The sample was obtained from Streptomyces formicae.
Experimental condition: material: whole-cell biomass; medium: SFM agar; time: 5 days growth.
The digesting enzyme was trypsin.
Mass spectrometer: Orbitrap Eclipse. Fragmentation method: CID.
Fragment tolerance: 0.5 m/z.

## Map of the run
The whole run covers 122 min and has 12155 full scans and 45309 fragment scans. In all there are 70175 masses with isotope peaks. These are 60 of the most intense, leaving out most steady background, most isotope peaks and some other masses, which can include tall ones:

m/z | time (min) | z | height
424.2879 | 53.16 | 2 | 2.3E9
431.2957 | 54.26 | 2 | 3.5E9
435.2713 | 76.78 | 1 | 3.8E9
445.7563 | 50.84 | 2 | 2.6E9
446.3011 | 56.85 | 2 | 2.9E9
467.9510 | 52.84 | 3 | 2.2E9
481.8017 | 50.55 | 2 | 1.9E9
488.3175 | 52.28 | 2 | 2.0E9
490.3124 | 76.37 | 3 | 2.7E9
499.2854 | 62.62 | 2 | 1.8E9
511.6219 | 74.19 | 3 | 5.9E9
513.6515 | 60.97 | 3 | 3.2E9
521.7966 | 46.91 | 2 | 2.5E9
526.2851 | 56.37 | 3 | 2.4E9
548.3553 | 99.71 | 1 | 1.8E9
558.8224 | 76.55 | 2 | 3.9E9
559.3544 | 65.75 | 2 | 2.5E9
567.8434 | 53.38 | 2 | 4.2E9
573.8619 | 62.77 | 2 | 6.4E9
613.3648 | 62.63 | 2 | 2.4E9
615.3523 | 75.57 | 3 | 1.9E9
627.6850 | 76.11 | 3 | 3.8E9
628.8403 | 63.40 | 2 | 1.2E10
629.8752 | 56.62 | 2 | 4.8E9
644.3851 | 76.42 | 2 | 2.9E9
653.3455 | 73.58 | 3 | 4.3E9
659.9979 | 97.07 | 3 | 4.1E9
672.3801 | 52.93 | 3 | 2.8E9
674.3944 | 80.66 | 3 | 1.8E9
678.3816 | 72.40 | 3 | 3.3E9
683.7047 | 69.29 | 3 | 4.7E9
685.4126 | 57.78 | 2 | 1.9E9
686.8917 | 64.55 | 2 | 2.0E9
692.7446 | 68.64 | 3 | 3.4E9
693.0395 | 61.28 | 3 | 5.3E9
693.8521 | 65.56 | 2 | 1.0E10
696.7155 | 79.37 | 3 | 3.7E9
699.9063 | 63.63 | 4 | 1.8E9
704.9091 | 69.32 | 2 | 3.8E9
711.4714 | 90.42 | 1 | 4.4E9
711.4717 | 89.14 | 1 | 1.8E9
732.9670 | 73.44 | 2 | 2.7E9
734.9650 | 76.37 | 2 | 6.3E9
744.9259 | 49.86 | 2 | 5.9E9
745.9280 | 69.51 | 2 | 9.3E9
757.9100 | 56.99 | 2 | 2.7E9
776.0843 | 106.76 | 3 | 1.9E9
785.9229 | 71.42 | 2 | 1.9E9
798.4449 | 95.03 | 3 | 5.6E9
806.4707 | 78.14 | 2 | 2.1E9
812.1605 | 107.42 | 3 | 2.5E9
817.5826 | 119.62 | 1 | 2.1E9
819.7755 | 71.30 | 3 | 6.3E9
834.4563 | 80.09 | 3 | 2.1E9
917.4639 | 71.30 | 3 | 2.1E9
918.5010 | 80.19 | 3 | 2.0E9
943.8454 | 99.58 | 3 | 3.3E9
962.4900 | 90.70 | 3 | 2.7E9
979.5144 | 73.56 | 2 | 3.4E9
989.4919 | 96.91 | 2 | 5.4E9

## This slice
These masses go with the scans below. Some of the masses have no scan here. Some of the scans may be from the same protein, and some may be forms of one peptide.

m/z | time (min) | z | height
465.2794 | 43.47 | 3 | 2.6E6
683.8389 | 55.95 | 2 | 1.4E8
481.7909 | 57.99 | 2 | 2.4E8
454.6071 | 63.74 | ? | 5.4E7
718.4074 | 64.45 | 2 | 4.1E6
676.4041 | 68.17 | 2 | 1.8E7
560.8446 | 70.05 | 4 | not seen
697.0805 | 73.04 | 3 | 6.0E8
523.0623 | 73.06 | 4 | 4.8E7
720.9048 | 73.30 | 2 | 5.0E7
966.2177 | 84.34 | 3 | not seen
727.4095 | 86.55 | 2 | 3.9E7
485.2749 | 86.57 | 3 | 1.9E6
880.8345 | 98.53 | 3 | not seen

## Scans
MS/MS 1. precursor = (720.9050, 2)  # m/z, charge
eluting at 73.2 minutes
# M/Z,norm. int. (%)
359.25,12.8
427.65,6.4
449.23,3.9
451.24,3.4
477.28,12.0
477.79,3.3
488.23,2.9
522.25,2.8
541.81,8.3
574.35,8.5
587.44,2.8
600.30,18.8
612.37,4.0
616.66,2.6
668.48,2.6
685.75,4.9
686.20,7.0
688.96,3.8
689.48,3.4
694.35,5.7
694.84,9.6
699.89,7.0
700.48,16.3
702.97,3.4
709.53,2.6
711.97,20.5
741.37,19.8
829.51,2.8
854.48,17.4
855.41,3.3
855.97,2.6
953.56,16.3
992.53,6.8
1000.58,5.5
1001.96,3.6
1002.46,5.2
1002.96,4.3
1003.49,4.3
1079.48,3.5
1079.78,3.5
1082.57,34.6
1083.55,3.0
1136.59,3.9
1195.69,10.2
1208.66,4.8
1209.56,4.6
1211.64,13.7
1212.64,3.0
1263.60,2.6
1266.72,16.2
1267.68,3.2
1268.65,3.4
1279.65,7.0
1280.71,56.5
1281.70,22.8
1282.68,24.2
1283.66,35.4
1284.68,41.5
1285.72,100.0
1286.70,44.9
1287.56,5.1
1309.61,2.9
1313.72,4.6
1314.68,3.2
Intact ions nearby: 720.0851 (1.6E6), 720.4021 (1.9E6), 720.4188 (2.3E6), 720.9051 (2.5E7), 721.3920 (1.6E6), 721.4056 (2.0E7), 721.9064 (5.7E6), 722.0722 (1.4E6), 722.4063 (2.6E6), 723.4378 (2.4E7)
Rank 1: (+304.21)-GSYELVELAR
ID confidence: high, 99%
Close rivals: n/a
Protein: MoxR-like ATPase (KY5_6891, A0A291QJK7)
Assignments:
| m/z | ion |
|---|---|
| 359.25 | y3 |
| 449.23 | b2 |
| 488.23 | y4 |
| 587.44 | y5 |
| 612.37 | b3 |
| 700.48 | y6 |
| 711.97 | parent-H2O++ |
| 741.37 | b4 |
| 829.51 | y7 |
| 854.48 | b5 |
| 855.41 | b5 isotope |
| 953.56 | b6 |
| 992.53 | y8 |
| 1082.57 | b7 |
| 1083.55 | b7 isotope |
| 1195.69 | b8 |
| 1266.72 | b9 |
| 1267.68 | b9 isotope |

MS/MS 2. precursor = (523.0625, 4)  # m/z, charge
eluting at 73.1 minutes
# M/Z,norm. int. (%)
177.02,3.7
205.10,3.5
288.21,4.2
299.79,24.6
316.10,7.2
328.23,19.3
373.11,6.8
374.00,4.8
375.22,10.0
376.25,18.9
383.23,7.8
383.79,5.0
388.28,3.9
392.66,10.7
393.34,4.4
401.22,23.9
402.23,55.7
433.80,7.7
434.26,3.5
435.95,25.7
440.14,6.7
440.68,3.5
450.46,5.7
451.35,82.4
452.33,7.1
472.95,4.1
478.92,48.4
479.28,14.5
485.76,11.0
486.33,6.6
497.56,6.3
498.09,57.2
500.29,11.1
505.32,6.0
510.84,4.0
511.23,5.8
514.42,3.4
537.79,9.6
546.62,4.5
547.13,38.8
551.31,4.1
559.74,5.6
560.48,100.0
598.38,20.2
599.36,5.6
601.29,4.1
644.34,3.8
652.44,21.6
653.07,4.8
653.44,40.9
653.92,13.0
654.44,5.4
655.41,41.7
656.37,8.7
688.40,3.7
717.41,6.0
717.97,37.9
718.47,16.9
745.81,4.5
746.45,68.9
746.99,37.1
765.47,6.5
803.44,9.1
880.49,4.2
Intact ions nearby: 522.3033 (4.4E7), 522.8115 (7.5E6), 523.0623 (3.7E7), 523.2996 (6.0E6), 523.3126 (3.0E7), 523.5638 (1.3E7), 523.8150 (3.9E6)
Rank 1: (+304.21)-K(+304.21)EPGVWEGFK(+304.21)
ID confidence: high, 99%
Close rivals: n/a
Protein: Large-conductance mechanosensitive channel (mscL, A0A291Q9N5)
Assignments:
| m/z | ion |
|---|---|
| 299.79 | y2++ |
| 328.23 | y3++ |
| 392.66 | y4++ |
| 451.35 | y1 |
| 452.33 | y1 isotope |
| 485.76 | y5++ |
| 560.48 | b5++ |
| 598.38 | y2 |
| 599.36 | y2 isotope |
| 653.44 | b6++ |
| 655.41 | y3 |
| 656.37 | y3 isotope |
| 717.97 | b7++ |
| 746.45 | b8++ |

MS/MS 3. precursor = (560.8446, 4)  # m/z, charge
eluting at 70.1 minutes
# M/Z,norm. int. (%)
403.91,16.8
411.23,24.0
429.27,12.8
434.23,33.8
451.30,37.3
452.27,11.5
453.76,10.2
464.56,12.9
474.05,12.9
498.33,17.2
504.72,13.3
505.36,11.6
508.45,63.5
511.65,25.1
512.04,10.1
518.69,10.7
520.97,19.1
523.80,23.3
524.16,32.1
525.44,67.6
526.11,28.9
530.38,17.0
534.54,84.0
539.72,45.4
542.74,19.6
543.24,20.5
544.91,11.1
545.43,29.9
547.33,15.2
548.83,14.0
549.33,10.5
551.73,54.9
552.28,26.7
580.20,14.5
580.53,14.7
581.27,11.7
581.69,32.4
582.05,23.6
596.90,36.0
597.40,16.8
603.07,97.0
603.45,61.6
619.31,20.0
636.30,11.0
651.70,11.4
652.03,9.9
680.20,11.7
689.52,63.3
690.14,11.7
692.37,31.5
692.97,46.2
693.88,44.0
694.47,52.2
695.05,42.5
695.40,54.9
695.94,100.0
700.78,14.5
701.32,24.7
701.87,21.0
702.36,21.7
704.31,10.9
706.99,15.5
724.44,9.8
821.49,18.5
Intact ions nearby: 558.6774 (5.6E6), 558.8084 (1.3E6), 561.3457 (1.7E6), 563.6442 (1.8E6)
Rank 1: (+304.21)-ELPGRPVRPIPPELPLR
ID confidence: medium, 70%
Close rivals: other [very low, 30%]
Protein: Transcriptional regulator, TetR family (KY5_3507, A0A291QAM5), if the peptide is right
Assignments:
| m/z | ion |
|---|---|
| 434.23 | b1 |
| 498.33 | y4 |
| 547.33 | b2 |
| 692.37 | y12++ |
| 701.32 | b4 |
| 724.44 | y6 |
| 821.49 | y7 |

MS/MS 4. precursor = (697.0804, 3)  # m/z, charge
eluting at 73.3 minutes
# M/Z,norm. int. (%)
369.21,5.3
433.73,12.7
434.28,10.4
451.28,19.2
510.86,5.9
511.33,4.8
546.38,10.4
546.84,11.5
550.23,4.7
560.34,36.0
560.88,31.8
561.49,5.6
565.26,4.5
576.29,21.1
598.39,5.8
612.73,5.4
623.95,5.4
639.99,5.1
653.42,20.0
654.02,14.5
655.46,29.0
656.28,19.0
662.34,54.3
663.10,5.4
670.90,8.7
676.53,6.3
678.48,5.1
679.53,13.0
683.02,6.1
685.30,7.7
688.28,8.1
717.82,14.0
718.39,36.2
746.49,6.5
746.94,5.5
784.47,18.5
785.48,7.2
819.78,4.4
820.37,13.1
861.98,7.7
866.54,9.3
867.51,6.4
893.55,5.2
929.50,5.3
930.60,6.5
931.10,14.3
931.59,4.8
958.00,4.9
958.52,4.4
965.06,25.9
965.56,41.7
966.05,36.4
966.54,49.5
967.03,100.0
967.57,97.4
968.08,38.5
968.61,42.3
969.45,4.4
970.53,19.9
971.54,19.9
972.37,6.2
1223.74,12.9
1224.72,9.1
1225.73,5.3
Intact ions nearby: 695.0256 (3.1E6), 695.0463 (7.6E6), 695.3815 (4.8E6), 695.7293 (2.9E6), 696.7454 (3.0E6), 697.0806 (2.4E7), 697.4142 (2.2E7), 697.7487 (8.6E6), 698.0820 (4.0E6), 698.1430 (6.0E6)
Same neutral mass as scan 2, in a different charge state and at about the same time. The peaks in common include scan 2's b5++, b6++, b7++, b8++, y1, y2 and y3.
Rank 1: (+304.21)-K(+304.21)EPGVWEGFK(+304.21)
ID confidence: high, 99%
Close rivals: n/a
Protein: Large-conductance mechanosensitive channel (mscL, A0A291Q9N5)
Assignments:
| m/z | ion |
|---|---|
| 433.73 | b2++ |
| 451.28 | y1 |
| 510.86 | b4++ |
| 560.34 | b5++ |
| 598.39 | y2 |
| 653.42 | b6++ |
| 655.46 | y3 |
| 718.39 | b7++ |
| 746.49 | b8++ |
| 784.47 | y4 |
| 785.48 | y4 isotope |
| 820.37 | b9++ |
| 866.54 | b2 |
| 867.51 | b2 isotope |
| 970.53 | y5 |
| 1223.74 | y8 |
| 1224.72 | y8 isotope |

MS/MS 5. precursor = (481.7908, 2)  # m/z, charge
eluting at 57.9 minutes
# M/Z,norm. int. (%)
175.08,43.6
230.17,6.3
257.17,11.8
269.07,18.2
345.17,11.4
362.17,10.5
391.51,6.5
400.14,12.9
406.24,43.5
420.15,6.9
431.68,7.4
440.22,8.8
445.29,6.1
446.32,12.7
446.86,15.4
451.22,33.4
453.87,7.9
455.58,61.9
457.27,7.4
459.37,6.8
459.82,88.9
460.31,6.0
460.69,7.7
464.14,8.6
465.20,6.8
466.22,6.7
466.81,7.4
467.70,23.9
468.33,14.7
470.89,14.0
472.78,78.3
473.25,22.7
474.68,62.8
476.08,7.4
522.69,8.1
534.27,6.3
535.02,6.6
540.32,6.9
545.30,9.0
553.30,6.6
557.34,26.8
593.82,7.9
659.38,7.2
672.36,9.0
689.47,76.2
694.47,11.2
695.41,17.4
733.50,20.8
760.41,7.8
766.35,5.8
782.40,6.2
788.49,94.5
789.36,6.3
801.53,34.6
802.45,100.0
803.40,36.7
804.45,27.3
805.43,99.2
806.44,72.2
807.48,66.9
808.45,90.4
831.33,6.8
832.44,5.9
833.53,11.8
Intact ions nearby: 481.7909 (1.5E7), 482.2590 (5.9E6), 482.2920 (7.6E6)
Rank 1: no peptide assigned

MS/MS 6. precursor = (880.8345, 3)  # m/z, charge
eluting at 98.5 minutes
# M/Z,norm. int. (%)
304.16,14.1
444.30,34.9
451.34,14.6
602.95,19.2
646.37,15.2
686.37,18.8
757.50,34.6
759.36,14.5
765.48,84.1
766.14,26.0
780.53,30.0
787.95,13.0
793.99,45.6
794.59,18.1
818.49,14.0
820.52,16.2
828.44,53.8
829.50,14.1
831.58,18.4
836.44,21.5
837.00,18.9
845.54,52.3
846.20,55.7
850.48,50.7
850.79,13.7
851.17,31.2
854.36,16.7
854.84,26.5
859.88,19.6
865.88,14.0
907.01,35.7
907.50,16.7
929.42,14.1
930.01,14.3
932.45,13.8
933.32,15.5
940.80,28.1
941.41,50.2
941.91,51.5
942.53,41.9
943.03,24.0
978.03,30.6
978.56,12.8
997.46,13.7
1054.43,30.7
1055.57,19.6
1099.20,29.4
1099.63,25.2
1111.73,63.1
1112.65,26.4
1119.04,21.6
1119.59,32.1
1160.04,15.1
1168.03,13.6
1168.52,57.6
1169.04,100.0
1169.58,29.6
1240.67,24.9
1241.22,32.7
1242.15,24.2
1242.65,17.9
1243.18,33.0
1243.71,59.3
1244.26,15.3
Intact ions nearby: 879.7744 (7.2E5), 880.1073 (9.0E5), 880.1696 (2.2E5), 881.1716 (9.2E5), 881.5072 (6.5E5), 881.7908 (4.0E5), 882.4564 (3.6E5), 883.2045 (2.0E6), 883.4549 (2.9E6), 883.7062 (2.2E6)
Rank 1: (+304.21)-LLRPLAESETDGLLAALEPATR
ID confidence: fairly high, 90%
Close rivals: n/a
Protein: SalK (KY5_6336c, A0A291QIP6)
Assignments:
| m/z | ion |
|---|---|
| 444.30 | y4 |
| 686.37 | y6 |
| 757.50 | y7 |
| 765.48 | b11++ |
| 793.99 | b12++ |
| 828.44 | y8 |
| 829.50 | y8 isotope |
| 837.00 | y16++ |
| 850.48 | b13++ |
| 907.01 | b14++ |
| 929.42 | y18++ |
| 941.41 | y9 |
| 978.56 | b16++ |
| 1099.20 | b18++ |
| 1111.73 | y11 |
| 1112.65 | y11 isotope |

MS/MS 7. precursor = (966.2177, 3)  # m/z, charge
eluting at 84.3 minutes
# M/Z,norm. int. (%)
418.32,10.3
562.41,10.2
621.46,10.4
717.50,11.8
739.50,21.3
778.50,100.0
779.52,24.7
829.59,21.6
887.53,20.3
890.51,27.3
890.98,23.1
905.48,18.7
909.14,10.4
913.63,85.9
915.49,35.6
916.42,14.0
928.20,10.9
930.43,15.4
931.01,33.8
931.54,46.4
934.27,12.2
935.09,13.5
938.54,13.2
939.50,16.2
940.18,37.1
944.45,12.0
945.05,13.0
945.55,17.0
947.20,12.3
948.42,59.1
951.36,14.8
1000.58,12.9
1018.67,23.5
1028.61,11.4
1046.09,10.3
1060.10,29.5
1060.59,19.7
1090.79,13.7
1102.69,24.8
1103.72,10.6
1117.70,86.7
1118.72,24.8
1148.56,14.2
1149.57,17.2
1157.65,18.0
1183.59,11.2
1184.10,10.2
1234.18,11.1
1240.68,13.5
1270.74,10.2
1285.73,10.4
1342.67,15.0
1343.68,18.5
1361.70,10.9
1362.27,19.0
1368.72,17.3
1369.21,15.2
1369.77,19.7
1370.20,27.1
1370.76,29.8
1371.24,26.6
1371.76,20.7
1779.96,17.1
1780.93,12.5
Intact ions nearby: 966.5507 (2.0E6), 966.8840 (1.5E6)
Rank 1: (+304.21)-LLGETSIVPAVNQIELHPHLQQR
ID confidence: high, 99%
Close rivals: n/a
Protein: Oxidoreductase of aldo/keto reductase family, subgroup 1 (KY5_6893c, A0A291QJL5)
Assignments:
| m/z | ion |
|---|---|
| 418.32 | b1 |
| 717.50 | b4 |
| 778.50 | y6 |
| 779.52 | y6 isotope |
| 887.53 | b6-H2O |
| 890.51 | y15++ |
| 905.48 | b6 |
| 915.49 | y7 |
| 916.42 | y7 isotope |
| 931.01 | y16-H2O++ |
| 935.09 | b15++ |
| 940.18 | y16++ |
| 1000.58 | b7-H2O |
| 1018.67 | b7 |
| 1028.61 | y8 |
| 1060.10 | b17++ |
| 1090.79 | y19++ |
| 1117.70 | b8 |
| 1118.72 | b8 isotope |
| 1157.65 | y9 |
| 1183.59 | y21++ |
| 1234.18 | b20++ |
| 1270.74 | y10 |
| 1285.73 | b10 |
| 1361.70 | b22++ |
| 1779.96 | y15 |
| 1780.93 | y15 isotope |

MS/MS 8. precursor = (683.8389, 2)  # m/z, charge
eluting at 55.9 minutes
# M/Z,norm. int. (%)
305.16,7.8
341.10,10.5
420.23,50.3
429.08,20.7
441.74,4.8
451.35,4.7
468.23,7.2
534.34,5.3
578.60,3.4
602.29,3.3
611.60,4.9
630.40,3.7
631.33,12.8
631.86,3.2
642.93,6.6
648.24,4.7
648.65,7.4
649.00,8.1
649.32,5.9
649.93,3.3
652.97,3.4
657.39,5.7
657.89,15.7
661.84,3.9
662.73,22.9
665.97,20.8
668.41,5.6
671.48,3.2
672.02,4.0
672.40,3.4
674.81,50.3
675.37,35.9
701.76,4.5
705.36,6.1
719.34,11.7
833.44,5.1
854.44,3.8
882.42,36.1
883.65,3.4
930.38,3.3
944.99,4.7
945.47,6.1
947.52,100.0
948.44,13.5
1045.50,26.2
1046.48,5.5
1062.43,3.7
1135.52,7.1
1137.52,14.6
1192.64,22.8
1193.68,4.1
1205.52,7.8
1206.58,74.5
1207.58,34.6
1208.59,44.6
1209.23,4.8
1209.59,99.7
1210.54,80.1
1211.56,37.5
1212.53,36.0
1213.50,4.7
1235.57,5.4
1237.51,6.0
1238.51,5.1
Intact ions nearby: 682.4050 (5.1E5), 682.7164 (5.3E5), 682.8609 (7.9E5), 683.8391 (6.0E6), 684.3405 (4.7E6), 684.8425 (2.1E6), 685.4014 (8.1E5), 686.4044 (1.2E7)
Rank 1: (+304.21)-DNQGYYFR
ID confidence: high, 99%
Close rivals: n/a
Protein: Siderophore synthetase superfamily, group A, Siderophore synthetase large component, acetyltransferase (KY5_5927, A0A291QHM7)
Assignments:
| m/z | ion |
|---|---|
| 305.16 | y2-NH3 |
| 420.23 | b1 |
| 468.23 | y3-NH3 |
| 534.34 | b2 |
| 631.33 | y4-NH3 |
| 648.24 | y4 |
| 674.81 | parent-H2O++ |
| 705.36 | y5 |
| 719.34 | b4 |
| 833.44 | y6 |
| 854.44 | a5 |
| 882.42 | b5 |
| 930.38 | y7-NH3 |
| 947.52 | y7 |
| 948.44 | y7 isotope |
| 1045.50 | b6 |
| 1046.48 | b6 isotope |
| 1192.64 | b7 |
| 1193.68 | b7 isotope |

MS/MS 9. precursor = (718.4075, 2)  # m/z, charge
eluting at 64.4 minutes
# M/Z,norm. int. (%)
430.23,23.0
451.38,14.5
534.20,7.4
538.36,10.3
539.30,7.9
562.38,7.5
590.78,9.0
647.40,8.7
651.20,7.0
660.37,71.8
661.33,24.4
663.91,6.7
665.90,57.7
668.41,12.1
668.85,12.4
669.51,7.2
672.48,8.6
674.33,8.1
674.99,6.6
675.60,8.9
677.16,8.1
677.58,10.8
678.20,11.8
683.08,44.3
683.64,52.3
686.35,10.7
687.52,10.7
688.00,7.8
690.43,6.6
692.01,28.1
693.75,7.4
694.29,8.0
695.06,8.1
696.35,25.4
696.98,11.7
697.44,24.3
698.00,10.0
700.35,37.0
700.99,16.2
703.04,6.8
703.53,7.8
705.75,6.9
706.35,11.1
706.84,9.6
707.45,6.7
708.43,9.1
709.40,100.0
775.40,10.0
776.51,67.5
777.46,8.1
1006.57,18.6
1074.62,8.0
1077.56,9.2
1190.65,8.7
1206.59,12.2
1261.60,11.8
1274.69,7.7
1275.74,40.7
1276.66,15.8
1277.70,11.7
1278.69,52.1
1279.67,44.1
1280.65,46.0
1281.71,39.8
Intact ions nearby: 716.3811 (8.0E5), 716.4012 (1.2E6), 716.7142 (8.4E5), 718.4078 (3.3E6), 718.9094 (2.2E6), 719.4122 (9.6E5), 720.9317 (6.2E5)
Rank 1: (+304.21)-GSLVDTEALAR
ID confidence: high, 99%
Close rivals: n/a
Protein: D-3-phosphoglycerate dehydrogenase (KY5_2239c, A0A291Q6Z6)
Assignments:
| m/z | ion |
|---|---|
| 430.23 | y4 |
| 534.20 | a3 |
| 562.38 | b3 |
| 660.37 | y6 |
| 709.40 | parent-H2O++ |
| 775.40 | y7 |
| 776.51 | b5 |
| 777.46 | b5 isotope |
| 1006.57 | b7 |
| 1074.62 | y10 |
| 1077.56 | b8 |
| 1190.65 | b9 |
| 1261.60 | b10 |

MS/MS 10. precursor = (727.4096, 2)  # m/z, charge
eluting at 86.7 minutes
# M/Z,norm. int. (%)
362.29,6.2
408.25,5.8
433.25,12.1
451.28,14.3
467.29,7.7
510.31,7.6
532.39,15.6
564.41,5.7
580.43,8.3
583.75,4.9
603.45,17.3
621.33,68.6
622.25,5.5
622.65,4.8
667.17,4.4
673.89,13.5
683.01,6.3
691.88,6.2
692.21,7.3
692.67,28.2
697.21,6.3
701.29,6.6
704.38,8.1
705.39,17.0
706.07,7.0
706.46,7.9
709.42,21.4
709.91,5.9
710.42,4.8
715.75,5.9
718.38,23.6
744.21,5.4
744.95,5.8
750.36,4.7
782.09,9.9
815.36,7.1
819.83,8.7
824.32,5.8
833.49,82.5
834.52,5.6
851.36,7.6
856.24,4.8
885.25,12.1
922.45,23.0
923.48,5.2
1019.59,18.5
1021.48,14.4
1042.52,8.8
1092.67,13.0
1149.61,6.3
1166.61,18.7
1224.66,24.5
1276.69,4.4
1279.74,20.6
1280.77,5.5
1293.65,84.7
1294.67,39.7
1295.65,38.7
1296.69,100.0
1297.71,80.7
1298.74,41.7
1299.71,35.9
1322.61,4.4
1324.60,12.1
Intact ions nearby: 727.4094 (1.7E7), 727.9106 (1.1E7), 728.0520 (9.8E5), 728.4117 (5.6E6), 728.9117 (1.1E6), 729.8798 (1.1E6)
Rank 1: (+304.21)-GAVATEWFLR
ID confidence: high, 99%
Close rivals: n/a
Protein: Siderophore synthetase superfamily, group A, Siderophore synthetase large component, acetyltransferase (KY5_5927, A0A291QHM7)
Assignments:
| m/z | ion |
|---|---|
| 362.29 | b1 |
| 433.25 | b2 |
| 532.39 | b3 |
| 603.45 | b4 |
| 621.33 | y4 |
| 622.25 | y4 isotope |
| 704.38 | b5 |
| 718.38 | parent-H2O++ |
| 750.36 | y5 |
| 833.49 | b6 |
| 851.36 | y6 |
| 922.45 | y7 |
| 923.48 | y7 isotope |
| 1019.59 | b7 |
| 1021.48 | y8 |
| 1092.67 | y9 |
| 1149.61 | b8-NH3 |
| 1166.61 | b8 |
| 1279.74 | b9 |
| 1280.77 | b9 isotope |

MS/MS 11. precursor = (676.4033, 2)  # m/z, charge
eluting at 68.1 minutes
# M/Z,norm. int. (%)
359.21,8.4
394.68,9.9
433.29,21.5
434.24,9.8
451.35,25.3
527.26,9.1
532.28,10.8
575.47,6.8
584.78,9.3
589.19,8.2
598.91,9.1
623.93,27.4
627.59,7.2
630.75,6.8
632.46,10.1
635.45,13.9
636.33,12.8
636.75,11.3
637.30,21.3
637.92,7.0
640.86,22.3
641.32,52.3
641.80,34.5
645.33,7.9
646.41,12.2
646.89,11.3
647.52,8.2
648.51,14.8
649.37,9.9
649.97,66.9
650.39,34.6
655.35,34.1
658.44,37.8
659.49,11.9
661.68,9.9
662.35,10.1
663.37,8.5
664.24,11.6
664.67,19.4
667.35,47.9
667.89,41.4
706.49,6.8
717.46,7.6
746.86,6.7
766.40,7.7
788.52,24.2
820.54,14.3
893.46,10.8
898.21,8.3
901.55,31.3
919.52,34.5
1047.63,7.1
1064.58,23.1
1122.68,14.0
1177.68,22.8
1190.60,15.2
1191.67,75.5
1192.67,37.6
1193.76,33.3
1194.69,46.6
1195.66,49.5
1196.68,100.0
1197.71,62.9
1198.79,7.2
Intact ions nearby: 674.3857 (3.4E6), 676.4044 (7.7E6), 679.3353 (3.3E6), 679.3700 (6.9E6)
Rank 1: (+304.21)-QVNAALYLR
ID confidence: high, 99%
Close rivals: n/a
Protein: MoxR-like ATPase (KY5_6891, A0A291QJK7)
Assignments:
| m/z | ion |
|---|---|
| 433.29 | b1 |
| 451.35 | y3 |
| 532.28 | b2 |
| 635.45 | y5 |
| 646.41 | b3 |
| 667.35 | parent-H2O++ |
| 706.49 | y6 |
| 717.46 | b4 |
| 788.52 | b5 |
| 820.54 | y7 |
| 901.55 | b6 |
| 919.52 | y8 |
| 1047.63 | b7-NH3 |
| 1064.58 | b7 |
| 1177.68 | b8 |

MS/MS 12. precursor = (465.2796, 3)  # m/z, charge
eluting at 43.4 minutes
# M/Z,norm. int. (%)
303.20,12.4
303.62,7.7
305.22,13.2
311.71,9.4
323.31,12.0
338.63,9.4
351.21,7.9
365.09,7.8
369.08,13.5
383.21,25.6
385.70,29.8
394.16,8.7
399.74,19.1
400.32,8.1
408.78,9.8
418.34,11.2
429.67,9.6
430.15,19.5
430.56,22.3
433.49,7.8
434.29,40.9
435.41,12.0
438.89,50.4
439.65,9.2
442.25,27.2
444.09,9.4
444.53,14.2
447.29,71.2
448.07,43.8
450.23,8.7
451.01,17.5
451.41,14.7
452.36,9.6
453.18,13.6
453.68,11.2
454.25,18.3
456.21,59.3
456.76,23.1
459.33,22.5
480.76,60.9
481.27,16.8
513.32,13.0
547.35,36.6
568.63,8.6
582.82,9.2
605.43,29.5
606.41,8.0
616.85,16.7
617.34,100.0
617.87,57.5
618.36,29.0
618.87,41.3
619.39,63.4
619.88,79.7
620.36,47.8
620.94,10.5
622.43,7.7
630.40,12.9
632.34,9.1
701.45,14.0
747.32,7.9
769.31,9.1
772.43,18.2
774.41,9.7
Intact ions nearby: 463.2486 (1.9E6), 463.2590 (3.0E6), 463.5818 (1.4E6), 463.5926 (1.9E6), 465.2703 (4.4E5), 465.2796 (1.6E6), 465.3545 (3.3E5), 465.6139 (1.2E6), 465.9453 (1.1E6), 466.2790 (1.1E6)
Rank 1: (+304.21)-EPVAAPRPPR
ID confidence: fairly high, 95%
Close rivals: n/a
Protein: N-acetyltransferase domain-containing protein (KY5_0404, A0A291Q1F1)
Assignments:
| m/z | ion |
|---|---|
| 311.71 | y5++ |
| 369.08 | y3 |
| 434.29 | b1 |
| 480.76 | y9++ |
| 513.32 | b7++ or b2-H2O |
| 622.43 | y5 |
| 630.40 | b3 |
| 701.45 | b4 |
| 772.43 | b5 |

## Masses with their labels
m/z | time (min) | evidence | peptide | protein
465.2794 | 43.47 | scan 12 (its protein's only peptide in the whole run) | (+304.21)-EPVAAPRPPR | N-acetyltransferase domain-containing protein (A0A291Q1F1) (rests on one peptide)
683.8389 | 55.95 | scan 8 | (+304.21)-DNQGYYFR | Siderophore synthetase superfamily, group A, Siderophore synthetase large component, acetyltransferase (A0A291QHM7)
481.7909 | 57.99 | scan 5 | no label | -
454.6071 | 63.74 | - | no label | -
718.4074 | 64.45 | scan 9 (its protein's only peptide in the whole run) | (+304.21)-GSLVDTEALAR | D-3-phosphoglycerate dehydrogenase (A0A291Q6Z6) (rests on one peptide)
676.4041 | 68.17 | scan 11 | (+304.21)-QVNAALYLR | MoxR-like ATPase (A0A291QJK7)
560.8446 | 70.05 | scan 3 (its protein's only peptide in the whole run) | (+304.21)-ELPGRPVRPIPPELPLR (uncertain) | Transcriptional regulator, TetR family (A0A291QAM5), if the peptide is right (rests on one peptide)
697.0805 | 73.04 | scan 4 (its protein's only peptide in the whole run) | (+304.21)-K(+304.21)EPGVWEGFK(+304.21) | mscL (rests on one peptide)
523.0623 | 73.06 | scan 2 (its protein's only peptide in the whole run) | (+304.21)-K(+304.21)EPGVWEGFK(+304.21) | mscL (rests on one peptide)
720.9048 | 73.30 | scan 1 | (+304.21)-GSYELVELAR | MoxR-like ATPase (A0A291QJK7)
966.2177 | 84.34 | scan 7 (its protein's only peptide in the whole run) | (+304.21)-LLGETSIVPAVNQIELHPHLQQR | Oxidoreductase of aldo/keto reductase family, subgroup 1 (A0A291QJL5) (rests on one peptide)
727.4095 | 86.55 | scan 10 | (+304.21)-GAVATEWFLR | Siderophore synthetase superfamily, group A, Siderophore synthetase large component, acetyltransferase (A0A291QHM7)
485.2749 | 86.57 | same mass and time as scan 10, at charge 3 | (+304.21)-GAVATEWFLR | Siderophore synthetase superfamily, group A, Siderophore synthetase large component, acetyltransferase (A0A291QHM7)
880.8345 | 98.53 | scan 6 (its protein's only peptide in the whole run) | (+304.21)-LLRPLAESETDGLLAALEPATR | SalK (A0A291QIP6) (rests on one peptide)

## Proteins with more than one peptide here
- Scans 1 and 11: 2 peptides of MoxR-like ATPase (KY5_6891, A0A291QJK7). These scans cover residues 72-80 and 196-205 of its 354 residues.
- Scans 8 and 10: 2 peptides of Siderophore synthetase superfamily, group A, Siderophore synthetase large component, acetyltransferase (KY5_5927, A0A291QHM7). These scans cover residues 512-521 and 565-572 of its 697 residues.